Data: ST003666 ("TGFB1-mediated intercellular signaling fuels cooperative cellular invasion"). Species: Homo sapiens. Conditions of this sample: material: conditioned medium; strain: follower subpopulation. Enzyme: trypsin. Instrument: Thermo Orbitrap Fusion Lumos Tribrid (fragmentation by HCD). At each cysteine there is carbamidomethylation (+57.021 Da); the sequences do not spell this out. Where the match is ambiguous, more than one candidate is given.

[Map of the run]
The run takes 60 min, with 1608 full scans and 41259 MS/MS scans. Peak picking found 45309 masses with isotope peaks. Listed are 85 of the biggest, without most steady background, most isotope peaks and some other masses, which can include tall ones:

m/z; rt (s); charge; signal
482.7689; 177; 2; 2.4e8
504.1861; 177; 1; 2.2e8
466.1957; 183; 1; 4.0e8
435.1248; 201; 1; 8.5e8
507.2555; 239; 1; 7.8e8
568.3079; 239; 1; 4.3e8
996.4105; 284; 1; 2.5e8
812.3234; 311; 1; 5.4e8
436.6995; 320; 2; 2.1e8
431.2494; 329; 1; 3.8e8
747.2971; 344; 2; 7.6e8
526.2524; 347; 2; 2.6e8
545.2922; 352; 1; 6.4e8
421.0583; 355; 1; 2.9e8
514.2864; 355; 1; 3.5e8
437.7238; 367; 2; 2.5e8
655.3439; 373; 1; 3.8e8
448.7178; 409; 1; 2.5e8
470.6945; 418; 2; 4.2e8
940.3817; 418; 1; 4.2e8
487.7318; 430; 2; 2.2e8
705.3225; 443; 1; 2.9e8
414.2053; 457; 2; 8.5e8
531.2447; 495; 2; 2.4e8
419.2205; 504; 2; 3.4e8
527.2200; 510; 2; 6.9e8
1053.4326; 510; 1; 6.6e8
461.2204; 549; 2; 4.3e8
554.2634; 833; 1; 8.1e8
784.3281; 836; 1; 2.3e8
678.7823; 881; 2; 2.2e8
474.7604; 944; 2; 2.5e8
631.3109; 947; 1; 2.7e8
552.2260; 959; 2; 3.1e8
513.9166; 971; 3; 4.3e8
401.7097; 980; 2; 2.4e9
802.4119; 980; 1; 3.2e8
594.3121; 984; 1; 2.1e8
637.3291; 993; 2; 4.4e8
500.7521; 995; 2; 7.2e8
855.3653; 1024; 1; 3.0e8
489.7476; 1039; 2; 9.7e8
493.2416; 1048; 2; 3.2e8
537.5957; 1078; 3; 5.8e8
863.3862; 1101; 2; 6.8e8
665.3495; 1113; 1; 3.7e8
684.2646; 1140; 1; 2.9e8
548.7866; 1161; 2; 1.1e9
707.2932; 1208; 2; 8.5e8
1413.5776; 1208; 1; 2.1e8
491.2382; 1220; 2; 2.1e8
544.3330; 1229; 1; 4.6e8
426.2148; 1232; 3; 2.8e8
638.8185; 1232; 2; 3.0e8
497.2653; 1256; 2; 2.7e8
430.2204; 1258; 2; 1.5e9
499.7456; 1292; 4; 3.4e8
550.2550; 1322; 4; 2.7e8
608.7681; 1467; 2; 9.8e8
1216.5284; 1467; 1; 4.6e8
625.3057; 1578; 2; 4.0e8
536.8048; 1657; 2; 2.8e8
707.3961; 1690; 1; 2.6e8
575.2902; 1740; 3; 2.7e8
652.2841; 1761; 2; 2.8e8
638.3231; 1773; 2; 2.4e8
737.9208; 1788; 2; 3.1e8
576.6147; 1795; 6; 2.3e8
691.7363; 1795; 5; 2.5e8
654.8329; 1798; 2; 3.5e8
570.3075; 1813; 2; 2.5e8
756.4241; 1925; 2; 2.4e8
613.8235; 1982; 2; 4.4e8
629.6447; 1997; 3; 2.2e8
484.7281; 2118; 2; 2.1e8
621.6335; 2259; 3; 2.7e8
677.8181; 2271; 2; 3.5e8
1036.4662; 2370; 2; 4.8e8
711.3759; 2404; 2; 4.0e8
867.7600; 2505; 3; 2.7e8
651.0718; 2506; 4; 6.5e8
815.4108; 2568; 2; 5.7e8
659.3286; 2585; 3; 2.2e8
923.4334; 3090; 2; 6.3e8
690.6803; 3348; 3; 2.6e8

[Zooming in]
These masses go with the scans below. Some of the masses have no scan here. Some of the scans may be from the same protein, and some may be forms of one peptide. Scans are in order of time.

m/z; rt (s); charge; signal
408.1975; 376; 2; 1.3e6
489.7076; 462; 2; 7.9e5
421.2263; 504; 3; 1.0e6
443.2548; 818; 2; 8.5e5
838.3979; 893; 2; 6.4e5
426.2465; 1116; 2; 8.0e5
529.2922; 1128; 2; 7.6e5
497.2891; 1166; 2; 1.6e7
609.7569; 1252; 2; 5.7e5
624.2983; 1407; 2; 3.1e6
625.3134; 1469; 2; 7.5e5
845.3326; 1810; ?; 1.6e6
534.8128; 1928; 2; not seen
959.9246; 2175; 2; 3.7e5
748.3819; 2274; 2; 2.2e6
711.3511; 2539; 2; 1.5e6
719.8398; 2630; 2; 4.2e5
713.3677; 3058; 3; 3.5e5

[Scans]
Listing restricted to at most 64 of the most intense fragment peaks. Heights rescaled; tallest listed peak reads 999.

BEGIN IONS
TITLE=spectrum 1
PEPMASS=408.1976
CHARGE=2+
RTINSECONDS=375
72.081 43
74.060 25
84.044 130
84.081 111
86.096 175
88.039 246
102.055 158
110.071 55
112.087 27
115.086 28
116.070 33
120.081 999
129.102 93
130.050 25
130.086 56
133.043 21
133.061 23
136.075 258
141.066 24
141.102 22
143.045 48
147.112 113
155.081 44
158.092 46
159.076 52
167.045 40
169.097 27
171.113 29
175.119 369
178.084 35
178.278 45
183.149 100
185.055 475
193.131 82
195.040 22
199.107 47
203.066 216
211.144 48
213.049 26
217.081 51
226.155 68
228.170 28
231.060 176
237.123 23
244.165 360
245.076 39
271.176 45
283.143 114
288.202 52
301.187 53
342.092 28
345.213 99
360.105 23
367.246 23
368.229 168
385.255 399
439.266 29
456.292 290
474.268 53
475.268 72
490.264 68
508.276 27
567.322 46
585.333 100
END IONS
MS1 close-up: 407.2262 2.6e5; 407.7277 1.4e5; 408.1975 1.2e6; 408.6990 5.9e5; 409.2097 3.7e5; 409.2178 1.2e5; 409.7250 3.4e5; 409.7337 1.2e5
Rank 1: DDEAPLR
Certainty: 0.99
Source protein: Insulin-like growth factor-binding protein 6 (IGFBP6, P24592)
Fragment ions:
mz,ion
175.119,y1
288.202,y2
385.255,y3
456.292,y4
585.333,y5
231.060,b2
360.105,b3
158.092,y1-NH3
271.176,y2-NH3
367.246,y3-H2O
368.229,y3-NH3
439.266,y4-NH3
567.322,y5-H2O
213.049,b2-H2O
342.092,b3-H2O
88.039,a1
203.066,a2
84.044,imm(E-H2O)
86.096,imm(L/I)
102.055,imm(E)
112.087,imm(R-NH3)

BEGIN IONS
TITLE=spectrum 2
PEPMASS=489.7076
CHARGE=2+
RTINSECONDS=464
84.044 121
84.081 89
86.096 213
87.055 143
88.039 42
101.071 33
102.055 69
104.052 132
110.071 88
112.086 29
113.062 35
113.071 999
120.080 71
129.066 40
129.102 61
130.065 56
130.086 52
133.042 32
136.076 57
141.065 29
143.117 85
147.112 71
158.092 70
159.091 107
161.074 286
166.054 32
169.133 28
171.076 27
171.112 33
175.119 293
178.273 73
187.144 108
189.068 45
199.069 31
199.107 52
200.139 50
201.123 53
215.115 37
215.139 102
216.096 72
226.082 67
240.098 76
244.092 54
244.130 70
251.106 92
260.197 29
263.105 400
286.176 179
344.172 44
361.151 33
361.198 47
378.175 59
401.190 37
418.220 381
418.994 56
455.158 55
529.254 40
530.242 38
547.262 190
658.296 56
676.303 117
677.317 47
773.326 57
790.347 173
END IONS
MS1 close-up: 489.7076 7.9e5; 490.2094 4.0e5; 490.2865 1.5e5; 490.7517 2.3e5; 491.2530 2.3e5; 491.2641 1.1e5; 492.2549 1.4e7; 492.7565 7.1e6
Rank 1: GMNEEGWR
Certainty: 0.99
Source protein: Procathepsin L (CTSL, P07711)
Fragment ions:
mz,ion
175.119,y1
361.198,y2
418.220,y3
547.262,y4
676.303,y5
790.347,y6
189.068,b2
158.092,y1-NH3
344.172,y2-NH3
401.190,y3-NH3
529.254,y4-H2O
658.296,y5-H2O
773.326,y6-NH3
161.074,a2
84.044,imm(E-H2O)
87.055,imm(N)
102.055,imm(E)
104.052,imm(M)
112.086,imm(R-NH3)
159.091,imm(W)

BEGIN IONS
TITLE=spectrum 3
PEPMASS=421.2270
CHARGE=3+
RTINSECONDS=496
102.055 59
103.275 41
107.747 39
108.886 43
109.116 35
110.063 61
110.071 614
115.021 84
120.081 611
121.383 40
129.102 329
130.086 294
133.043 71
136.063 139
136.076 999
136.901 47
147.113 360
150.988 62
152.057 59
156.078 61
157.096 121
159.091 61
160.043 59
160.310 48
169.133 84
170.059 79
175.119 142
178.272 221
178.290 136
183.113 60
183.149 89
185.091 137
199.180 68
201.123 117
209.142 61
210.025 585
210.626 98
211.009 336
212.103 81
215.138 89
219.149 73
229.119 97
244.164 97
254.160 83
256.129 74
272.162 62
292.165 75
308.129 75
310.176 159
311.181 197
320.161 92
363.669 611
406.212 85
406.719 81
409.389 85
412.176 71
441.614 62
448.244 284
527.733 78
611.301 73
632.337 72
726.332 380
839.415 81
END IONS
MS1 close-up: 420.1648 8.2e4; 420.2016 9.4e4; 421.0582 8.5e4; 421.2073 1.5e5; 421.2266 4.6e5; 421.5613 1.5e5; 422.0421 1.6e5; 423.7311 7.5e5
Rank 1: RPGHYDILYK
Certainty: 0.99
Source protein: Ubiquitin thioesterase OTUB1 (OTUB1, Q96FW1)
Fragment ions:
mz,ion
147.113,y1
310.176,y2
254.160,b2
311.181,b3
448.244,b4
611.301,b5
726.332,b6
363.669,b6++
839.415,b7
129.102,y1-H2O
130.086,y1-NH3
292.165,y2-H2O
201.123,internal-DI-CO
229.119,internal-DI
110.071,imm(H)
136.076,imm(Y)

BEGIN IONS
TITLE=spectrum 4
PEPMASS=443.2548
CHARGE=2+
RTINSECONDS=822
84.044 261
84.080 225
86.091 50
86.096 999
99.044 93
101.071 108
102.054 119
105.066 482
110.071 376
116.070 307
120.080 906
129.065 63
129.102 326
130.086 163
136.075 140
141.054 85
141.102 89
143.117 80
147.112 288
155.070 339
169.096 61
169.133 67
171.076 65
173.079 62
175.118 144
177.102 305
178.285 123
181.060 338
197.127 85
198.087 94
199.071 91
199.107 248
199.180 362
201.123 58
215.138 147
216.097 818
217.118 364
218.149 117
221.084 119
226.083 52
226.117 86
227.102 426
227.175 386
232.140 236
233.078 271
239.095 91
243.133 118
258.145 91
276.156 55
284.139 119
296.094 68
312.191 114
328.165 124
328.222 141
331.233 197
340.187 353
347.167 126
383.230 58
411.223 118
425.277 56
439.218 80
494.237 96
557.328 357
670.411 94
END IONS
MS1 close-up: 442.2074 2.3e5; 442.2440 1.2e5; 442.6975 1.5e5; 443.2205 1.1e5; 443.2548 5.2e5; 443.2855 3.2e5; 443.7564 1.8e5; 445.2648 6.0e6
Rank 1: SQIPELAK
Certainty: 0.98
Source protein: Lysosomal acid lipase/cholesteryl ester hydrolase (LIPA, P38571)
Fragment ions:
mz,ion
147.112,y1
218.149,y2
331.233,y3
557.328,y5
670.411,y6
216.097,b2
129.102,y1-H2O
130.086,y1-NH3
201.123,y2-NH3
198.087,b2-H2O
199.071,b2-NH3
340.187,internal-IPE
411.223,internal-PELA
84.044,imm(E-H2O)
84.080,imm(K-NH3)
86.096,imm(L/I)
101.071,imm(Q)
102.054,imm(E)

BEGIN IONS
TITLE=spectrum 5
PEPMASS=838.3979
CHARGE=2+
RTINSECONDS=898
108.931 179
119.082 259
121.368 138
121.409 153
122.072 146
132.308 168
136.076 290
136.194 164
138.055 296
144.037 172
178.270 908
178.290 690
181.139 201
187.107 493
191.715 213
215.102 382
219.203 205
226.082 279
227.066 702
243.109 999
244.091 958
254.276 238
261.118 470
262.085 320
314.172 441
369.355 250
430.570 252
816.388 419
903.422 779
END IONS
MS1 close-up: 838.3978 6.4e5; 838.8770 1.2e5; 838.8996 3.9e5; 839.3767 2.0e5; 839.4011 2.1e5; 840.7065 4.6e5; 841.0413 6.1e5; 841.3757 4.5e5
Rank 1: VDVYTTHSPAGTSVQN
Certainty: 0.90
Source protein: Lysosomal acid lipase/cholesteryl ester hydrolase (LIPA, P38571)
Fragment ions:
mz,ion
261.118,y2
215.102,b2
314.172,b3
816.388,b7
903.422,b8
243.109,y2-H2O
244.091,y2-NH3
187.107,a2
136.076,imm(Y)

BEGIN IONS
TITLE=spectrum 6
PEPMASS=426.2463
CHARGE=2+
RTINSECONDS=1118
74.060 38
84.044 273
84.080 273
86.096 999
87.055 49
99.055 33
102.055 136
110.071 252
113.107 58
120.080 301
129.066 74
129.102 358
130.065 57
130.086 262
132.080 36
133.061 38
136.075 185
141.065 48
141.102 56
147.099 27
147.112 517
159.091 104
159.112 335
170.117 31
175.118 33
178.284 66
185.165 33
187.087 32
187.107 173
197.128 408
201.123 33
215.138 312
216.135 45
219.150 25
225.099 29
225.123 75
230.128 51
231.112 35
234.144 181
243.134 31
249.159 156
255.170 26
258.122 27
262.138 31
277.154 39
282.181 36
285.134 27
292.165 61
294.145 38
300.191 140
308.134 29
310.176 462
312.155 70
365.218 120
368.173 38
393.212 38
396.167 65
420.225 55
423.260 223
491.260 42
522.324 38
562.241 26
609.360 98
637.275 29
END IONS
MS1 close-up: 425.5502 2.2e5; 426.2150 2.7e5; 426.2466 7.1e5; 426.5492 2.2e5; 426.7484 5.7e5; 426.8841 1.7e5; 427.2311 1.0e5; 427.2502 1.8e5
Rank 1: ELSVLYK
Certainty: 0.99
Source protein: Ubiquitin thioesterase OTUB1 (OTUB1, Q96FW1)
Fragment ions:
mz,ion
147.112,y1
310.176,y2
423.260,y3
522.324,y4
609.360,y5
243.134,b2
129.102,y1-H2O
130.086,y1-NH3
292.165,y2-H2O
225.123,b2-H2O
312.155,b3-H2O
102.055,a1
215.138,a2
159.112,internal-SV-CO
187.107,internal-SV
201.123,internal-LS
249.159,internal-LY-CO
277.154,internal-LY
282.181,internal-LSV-H2O
300.191,internal-LSV
84.044,imm(E-H2O)
84.080,imm(K-NH3)
86.096,imm(L/I)
136.075,imm(Y)

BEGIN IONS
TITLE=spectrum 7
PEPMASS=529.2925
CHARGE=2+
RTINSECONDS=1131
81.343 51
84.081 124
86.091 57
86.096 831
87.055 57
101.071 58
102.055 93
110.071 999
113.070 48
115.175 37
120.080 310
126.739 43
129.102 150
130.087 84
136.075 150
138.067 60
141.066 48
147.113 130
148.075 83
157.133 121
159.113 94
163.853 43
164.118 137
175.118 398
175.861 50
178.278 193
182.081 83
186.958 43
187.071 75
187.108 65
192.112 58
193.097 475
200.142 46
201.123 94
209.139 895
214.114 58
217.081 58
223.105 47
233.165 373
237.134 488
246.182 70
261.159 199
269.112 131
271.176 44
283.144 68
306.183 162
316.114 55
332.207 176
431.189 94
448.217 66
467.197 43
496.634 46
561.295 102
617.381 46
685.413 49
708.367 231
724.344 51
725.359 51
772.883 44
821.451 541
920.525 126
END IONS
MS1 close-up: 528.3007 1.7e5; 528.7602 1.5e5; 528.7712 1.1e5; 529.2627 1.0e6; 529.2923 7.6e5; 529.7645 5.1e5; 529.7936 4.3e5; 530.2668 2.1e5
Rank 1: HVLFLGTDR
Certainty: 0.99
Source protein: Semaphorin-3C (SEMA3C, Q99985)
Fragment ions:
mz,ion
175.118,y1
448.217,y4
561.295,y5
708.367,y6
821.451,y7
920.525,y8
237.134,b2
431.189,y4-NH3
332.207,b3-H2O
209.139,a2
217.081,internal-TD
233.165,internal-LF-CO
261.159,internal-LF
86.096,imm(L/I)
110.071,imm(H)
120.080,imm(F)

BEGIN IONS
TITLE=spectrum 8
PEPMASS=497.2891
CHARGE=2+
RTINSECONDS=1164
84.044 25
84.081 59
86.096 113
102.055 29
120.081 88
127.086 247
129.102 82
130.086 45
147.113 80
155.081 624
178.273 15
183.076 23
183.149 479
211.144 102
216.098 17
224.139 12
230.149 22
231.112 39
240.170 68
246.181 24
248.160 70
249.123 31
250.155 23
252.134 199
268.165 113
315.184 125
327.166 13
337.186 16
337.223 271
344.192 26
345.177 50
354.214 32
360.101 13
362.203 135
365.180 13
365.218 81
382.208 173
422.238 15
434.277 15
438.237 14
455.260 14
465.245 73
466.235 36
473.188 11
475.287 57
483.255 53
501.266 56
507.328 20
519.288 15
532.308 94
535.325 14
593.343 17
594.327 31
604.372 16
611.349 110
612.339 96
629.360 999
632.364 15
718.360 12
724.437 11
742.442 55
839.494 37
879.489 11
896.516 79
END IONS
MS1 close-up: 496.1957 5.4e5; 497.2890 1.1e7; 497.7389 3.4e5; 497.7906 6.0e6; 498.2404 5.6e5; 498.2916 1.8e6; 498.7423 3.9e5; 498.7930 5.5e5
Rank 1: GPLPPTGNLK
Certainty: 0.95
Source protein: Cardiomyopathy-associated protein 5 (CMYA5, Q8N3K9)
Fragment ions:
mz,ion
147.113,y1
532.308,y5
629.360,y6
315.184,y6++
839.494,y8
155.081,b2
268.165,b3
365.218,b4
129.102,y1-H2O
130.086,y1-NH3
611.349,y6-H2O
612.339,y6-NH3
250.155,b3-H2O
127.086,a2
240.170,a3
337.223,a4
183.149,internal-PL-CO
211.144,internal-PL
483.255,internal-PTGNL
84.081,imm(K-NH3)
86.096,imm(L/I)

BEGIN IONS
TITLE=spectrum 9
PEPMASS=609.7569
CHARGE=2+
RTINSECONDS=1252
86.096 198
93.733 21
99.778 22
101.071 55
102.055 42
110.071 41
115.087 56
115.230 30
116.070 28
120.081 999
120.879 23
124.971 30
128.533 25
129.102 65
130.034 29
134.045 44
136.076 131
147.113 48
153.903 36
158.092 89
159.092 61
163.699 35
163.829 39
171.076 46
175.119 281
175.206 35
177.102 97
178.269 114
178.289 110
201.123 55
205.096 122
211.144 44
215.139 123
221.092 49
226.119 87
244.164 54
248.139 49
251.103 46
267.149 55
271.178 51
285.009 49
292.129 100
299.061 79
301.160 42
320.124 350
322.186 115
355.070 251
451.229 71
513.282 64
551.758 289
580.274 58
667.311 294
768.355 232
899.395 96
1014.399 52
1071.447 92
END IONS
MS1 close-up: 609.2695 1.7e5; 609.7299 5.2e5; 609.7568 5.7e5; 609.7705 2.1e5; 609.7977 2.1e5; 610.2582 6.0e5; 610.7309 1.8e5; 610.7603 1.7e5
Rank 1: FGDMTSEEFR
Certainty: 0.99
Source protein: Procathepsin L (CTSL, P07711)
Fragment ions:
mz,ion
175.119,y1
322.186,y2
451.229,y3
580.274,y4
667.311,y5
768.355,y6
899.395,y7
1071.447,y9
205.096,b2
320.124,b3
158.092,y1-NH3
177.102,a2
292.129,a3
102.055,imm(E)
120.081,imm(F)

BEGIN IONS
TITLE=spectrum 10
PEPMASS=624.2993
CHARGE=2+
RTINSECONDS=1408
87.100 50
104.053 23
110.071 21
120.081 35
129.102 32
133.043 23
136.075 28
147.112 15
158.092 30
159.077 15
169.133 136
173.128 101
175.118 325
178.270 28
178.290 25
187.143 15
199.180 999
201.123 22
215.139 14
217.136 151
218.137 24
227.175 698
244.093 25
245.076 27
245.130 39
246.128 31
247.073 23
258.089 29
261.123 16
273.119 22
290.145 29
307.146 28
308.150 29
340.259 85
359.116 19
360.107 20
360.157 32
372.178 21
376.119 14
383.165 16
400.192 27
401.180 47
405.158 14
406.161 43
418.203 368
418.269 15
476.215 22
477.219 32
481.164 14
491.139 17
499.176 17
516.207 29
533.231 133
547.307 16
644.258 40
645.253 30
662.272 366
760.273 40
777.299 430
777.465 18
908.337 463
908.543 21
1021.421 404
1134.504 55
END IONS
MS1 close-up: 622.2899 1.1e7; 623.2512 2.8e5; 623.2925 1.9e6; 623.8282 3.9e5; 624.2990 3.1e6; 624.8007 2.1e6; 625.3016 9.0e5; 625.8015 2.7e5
Rank 1: ILLMDEDQDR
Certainty: 0.99
Source protein: Semaphorin-3C (SEMA3C, Q99985)
Fragment ions:
mz,ion
175.118,y1
290.145,y2
418.203,y3
533.231,y4
662.272,y5
777.299,y6
908.337,y7
1021.421,y8
1134.504,y9
227.175,b2
340.259,b3
158.092,y1-NH3
273.119,y2-NH3
400.192,y3-H2O
401.180,y3-NH3
516.207,y4-NH3
644.258,y5-H2O
760.273,y6-NH3
199.180,a2
217.136,internal-LM-CO
244.093,internal-DQ
245.076,internal-DE
245.130,internal-LM
247.073,internal-MD
359.116,internal-DQD
360.157,internal-LMD
376.119,internal-MDE
491.139,internal-MDED
104.053,imm(M)

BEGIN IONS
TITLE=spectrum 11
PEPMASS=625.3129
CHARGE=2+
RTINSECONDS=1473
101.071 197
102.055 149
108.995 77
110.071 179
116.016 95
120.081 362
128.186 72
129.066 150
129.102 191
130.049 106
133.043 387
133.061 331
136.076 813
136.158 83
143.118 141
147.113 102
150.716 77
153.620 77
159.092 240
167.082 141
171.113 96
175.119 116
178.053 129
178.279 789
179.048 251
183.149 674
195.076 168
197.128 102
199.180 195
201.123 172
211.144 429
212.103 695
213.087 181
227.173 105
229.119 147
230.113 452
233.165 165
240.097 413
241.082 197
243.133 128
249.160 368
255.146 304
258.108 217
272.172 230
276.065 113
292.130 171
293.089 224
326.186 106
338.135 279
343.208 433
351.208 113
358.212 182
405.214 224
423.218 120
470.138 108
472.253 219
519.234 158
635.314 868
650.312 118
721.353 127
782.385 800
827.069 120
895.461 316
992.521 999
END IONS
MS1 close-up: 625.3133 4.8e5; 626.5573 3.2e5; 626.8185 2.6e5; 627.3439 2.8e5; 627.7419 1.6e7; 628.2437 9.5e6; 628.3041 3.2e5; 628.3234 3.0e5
Rank 1: QEPLFYEAPR
Certainty: 0.99
Source protein: Procathepsin L (CTSL, P07711)
Fragment ions:
mz,ion
175.119,y1
272.172,y2
343.208,y3
472.253,y4
635.314,y5
782.385,y6
895.461,y7
992.521,y8
258.108,b2
255.146,y2-NH3
326.186,y3-NH3
240.097,b2-H2O
241.082,b2-NH3
338.135,b3-NH3
101.071,a1
230.113,a2
183.149,internal-PL-CO
211.144,internal-PL
358.212,internal-PLF
721.353,internal-PLFYEA
102.055,imm(E)
120.081,imm(F)
136.076,imm(Y)

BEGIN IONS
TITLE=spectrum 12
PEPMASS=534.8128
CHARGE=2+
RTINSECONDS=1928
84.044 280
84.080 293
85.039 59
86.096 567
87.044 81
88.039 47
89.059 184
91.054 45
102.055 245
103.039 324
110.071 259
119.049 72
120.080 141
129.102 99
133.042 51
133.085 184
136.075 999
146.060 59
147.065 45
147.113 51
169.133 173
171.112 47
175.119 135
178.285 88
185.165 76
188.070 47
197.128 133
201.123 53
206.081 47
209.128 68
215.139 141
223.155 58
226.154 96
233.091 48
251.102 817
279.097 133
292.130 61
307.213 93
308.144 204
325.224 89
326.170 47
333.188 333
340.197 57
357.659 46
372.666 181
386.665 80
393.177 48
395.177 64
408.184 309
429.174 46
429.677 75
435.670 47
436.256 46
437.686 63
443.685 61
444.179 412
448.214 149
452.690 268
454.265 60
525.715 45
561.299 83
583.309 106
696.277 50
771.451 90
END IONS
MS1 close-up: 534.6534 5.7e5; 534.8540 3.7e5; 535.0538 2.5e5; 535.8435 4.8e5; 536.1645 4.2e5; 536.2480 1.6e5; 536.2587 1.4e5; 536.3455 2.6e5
Rank 1: VPTPVITWR
Certainty: 0.30
Source protein: Insulin-like growth factor-binding protein-like 1 (IGFBPL1, Q8WX77), if the peptide is right
Fragment ions:
mz,ion
175.119,y1
771.451,y6
197.128,b2
169.133,a2
86.096,imm(L/I)

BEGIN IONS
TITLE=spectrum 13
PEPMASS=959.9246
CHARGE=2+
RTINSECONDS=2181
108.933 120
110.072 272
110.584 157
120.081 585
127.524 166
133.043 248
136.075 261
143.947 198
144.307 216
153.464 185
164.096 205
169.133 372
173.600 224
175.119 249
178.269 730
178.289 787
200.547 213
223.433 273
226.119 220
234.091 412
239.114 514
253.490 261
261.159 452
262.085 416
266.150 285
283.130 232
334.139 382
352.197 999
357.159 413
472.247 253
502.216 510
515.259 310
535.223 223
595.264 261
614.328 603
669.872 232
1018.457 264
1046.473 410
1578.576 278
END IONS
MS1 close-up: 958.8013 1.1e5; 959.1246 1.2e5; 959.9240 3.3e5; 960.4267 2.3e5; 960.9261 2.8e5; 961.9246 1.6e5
Rank 1: THLYVCGSGAFSPVCTY
Certainty: 0.90
Source protein: Semaphorin-3C (SEMA3C, Q99985)
Fragment ions:
mz,ion
283.130,y2
239.114,b2
352.197,b3
515.259,b4
614.328,b5
1046.473,b10
357.159,internal-PVC
110.072,imm(H)
120.081,imm(F)
133.043,imm(C(cam))
136.075,imm(Y)

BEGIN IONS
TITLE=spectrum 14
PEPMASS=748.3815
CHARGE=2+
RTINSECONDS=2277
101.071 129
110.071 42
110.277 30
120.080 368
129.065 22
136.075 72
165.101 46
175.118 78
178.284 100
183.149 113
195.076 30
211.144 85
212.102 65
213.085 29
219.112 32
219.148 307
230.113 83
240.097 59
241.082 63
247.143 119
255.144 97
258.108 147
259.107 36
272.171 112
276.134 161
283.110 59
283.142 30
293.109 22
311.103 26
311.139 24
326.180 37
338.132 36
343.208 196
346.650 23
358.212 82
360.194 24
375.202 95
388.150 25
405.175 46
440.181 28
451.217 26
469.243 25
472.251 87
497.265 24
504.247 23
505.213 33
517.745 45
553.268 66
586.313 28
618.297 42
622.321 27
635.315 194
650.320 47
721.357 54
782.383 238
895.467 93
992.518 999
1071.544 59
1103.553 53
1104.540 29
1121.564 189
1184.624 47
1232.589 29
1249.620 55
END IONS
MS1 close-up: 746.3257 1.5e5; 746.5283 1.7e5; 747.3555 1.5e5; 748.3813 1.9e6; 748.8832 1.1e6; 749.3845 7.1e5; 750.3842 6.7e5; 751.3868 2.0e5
Against scan 11, this peptide measures about 246.14 Da heavier. Recurring here: that scan's y1, y2, y3, y4, y5, y6, y7 and y8. Moved by the same mass: scan 11's b2 to 504.247 (b4 here).
Rank 1: VFQEPLFYEAPR
Certainty: 0.99
Source protein: Procathepsin L (CTSL, P07711)
Fragment ions:
mz,ion
175.118,y1
272.171,y2
343.208,y3
472.251,y4
635.315,y5
782.383,y6
895.467,y7
992.518,y8
1121.564,y9
1249.620,y10
247.143,b2
375.202,b3
504.247,b4
255.144,y2-NH3
326.180,y3-NH3
1103.553,y9-H2O
1104.540,y9-NH3
1232.589,y10-NH3
219.148,a2
183.149,internal-PL-CO
211.144,internal-PL
230.113,internal-QE-CO
240.097,internal-QE-H2O
258.108,internal-QE
276.134,internal-FQ
283.142,internal-FY-CO
311.139,internal-FY
358.212,internal-PLF
405.175,internal-FQE
440.181,internal-FYE
553.268,internal-LFYE
650.320,internal-PLFYE
721.357,internal-PLFYEA
101.071,imm(Q)
120.080,imm(F)
136.075,imm(Y)

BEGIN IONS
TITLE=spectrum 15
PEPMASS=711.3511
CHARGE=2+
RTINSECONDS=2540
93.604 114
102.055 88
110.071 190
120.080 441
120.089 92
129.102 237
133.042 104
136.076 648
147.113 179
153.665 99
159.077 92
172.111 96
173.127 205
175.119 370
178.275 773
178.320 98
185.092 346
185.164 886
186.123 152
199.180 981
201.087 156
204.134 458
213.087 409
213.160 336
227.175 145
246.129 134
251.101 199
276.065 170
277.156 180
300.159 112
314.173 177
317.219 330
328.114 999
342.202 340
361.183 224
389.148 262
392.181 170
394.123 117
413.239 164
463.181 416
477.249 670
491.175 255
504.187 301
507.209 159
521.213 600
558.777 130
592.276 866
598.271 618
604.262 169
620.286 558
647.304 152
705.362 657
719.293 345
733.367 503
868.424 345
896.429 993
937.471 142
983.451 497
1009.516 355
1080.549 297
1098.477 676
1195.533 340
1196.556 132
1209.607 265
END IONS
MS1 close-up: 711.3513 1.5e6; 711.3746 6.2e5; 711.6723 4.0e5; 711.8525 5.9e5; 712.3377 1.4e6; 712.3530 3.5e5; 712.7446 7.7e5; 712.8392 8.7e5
Rank 1: LLPDDYLDCLGK
Certainty: 0.99
Source protein: Glypican-1 (GPC1, P35052)
Fragment ions:
mz,ion
147.113,y1
204.134,y2
317.219,y3
477.249,y4
592.276,y5
705.362,y6
868.424,y7
983.451,y8
1098.477,y9
1195.533,y10
598.271,y10++
227.175,b2
129.102,y1-H2O
186.123,y2-H2O
199.180,a2
328.114,internal-PDD
389.148,internal-LDC
392.181,internal-DYL
394.123,internal-DDY
491.175,internal-PDDY
507.209,internal-DDYL
604.262,internal-PDDYL
719.293,internal-PDDYLD
133.042,imm(C(cam))
136.076,imm(Y)

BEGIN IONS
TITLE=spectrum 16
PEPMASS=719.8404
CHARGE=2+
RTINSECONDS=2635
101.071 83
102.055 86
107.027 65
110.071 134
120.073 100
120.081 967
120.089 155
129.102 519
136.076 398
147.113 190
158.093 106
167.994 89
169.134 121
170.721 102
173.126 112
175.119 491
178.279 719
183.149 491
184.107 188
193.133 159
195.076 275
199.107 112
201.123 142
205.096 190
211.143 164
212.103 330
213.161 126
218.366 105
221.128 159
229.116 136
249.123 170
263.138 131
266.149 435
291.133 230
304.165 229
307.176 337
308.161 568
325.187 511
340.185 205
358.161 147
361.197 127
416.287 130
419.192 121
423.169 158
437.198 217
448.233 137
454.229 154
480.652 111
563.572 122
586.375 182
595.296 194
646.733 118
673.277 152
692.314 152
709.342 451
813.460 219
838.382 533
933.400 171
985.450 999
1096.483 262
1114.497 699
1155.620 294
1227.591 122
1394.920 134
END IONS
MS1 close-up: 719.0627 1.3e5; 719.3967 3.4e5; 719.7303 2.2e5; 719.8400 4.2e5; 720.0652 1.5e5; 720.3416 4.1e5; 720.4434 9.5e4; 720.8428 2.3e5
Rank 1: NPLEFENFSWR
Certainty: 0.99
Source protein: Laminin subunit alpha-5 (LAMA5, O15230)
Fragment ions:
mz,ion
175.119,y1
361.197,y2
448.233,y3
595.296,y4
709.342,y5
838.382,y6
985.450,y7
1114.497,y8
1227.591,y9
212.103,b2
325.187,b3
454.229,b4
158.093,y1-NH3
692.314,y5-NH3
1096.483,y8-H2O
195.076,b2-NH3
307.176,b3-H2O
308.161,b3-NH3
437.198,b4-NH3
184.107,a2
183.149,internal-PL-CO
211.143,internal-PL
340.185,internal-PLE
102.055,imm(E)
120.081,imm(F)

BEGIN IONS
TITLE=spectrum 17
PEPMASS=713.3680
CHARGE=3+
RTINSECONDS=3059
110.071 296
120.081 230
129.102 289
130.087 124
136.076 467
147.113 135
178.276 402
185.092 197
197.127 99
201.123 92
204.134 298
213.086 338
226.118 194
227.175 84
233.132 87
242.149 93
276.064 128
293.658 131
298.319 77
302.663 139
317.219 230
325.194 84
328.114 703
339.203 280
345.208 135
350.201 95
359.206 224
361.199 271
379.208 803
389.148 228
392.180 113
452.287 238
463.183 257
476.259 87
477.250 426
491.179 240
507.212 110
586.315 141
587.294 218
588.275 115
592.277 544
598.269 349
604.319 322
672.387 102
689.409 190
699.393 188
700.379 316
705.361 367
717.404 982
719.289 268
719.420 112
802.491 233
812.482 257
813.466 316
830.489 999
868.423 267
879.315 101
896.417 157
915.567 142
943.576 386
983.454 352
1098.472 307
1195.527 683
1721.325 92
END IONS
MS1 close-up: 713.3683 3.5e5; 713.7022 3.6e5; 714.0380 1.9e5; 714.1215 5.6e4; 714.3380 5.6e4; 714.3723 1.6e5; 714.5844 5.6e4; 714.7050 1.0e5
Relative to scan 15, this peptide measures about 716.39 Da heavier. Shared peaks include scan 15's y4, y5, y6, y7, y8, y9, y10 and y10++. Shifted by that mass: scan 15's b2 to 943.576 (b8 here).
Rank 1: QLHPQLLLPDDYLDCLGK
Certainty: 0.99
Source protein: Glypican-1 (GPC1, P35052)
Fragment ions:
mz,ion
147.113,y1
204.134,y2
317.219,y3
477.250,y4
592.277,y5
705.361,y6
868.423,y7
983.454,y8
1098.472,y9
1195.527,y10
598.269,y10++
242.149,b2
379.208,b3
476.259,b4
604.319,b5
302.663,b5++
717.404,b6
359.206,b6++
830.489,b7
943.576,b8
129.102,y1-H2O
130.087,y1-NH3
361.199,b3-H2O
586.315,b5-H2O
587.294,b5-NH3
293.658,b5-H2O++
699.393,b6-H2O
700.379,b6-NH3
350.201,b6-H2O++
812.482,b7-H2O
813.466,b7-NH3
689.409,a6
802.491,a7
185.092,internal-PD-CO
213.086,internal-PD
226.118,internal-PQ
227.175,internal-LL
276.064,internal-DC
328.114,internal-PDD
339.203,internal-PQL
389.148,internal-LDC
392.180,internal-DYL
452.287,internal-PQLL
491.179,internal-PDDY
507.212,internal-DDYL
719.289,internal-PDDYLD
110.071,imm(H)
136.076,imm(Y)

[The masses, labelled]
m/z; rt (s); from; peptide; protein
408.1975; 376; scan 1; DDEAPLR; IGFBP6
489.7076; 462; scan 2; GMNEEGWR; CTSL
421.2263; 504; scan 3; RPGHYDILYK; OTUB1
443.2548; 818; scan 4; SQIPELAK; LIPA
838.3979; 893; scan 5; VDVYTTHSPAGTSVQN; LIPA
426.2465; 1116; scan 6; ELSVLYK; OTUB1
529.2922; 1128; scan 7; HVLFLGTDR; SEMA3C
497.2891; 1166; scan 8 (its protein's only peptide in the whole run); GPLPPTGNLK; CMYA5 (rests on one peptide)
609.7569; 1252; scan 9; FGDMTSEEFR; CTSL
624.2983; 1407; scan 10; ILLMDEDQDR; SEMA3C
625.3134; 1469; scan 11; QEPLFYEAPR; CTSL
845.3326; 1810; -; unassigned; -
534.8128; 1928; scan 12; VPTPVITWR (only a guess); IGFBPL1, if the peptide is right
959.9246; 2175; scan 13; THLYVCGSGAFSPVCTY; SEMA3C
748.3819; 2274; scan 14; VFQEPLFYEAPR; CTSL
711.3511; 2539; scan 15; LLPDDYLDCLGK; GPC1
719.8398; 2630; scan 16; NPLEFENFSWR; LAMA5
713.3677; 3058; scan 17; QLHPQLLLPDDYLDCLGK; GPC1

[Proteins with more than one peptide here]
- Scans 2, 9, 11 and 14: 4 peptides of Procathepsin L (CTSL, P07711). These scans cover residues 41-48, 80-89 and 105-116 of its 333 residues.
- Scans 3 and 6: 2 peptides of Ubiquitin thioesterase OTUB1 (OTUB1, Q96FW1). These scans cover residues 53-59 and 262-271 of its 271 residues.
- Scans 4 and 5: 2 peptides of Lysosomal acid lipase/cholesteryl ester hydrolase (LIPA, P38571). These scans cover residues 185-192 and 277-292 of its 399 residues.
- Scans 7, 10 and 13: 3 peptides of Semaphorin-3C (SEMA3C, Q99985). These scans cover residues 56-65, 125-141 and 445-453 of its 751 residues.
- Scans 15 and 17: 2 peptides of Glypican-1 (GPC1, P35052). These scans cover residues 177-194 of its 558 residues.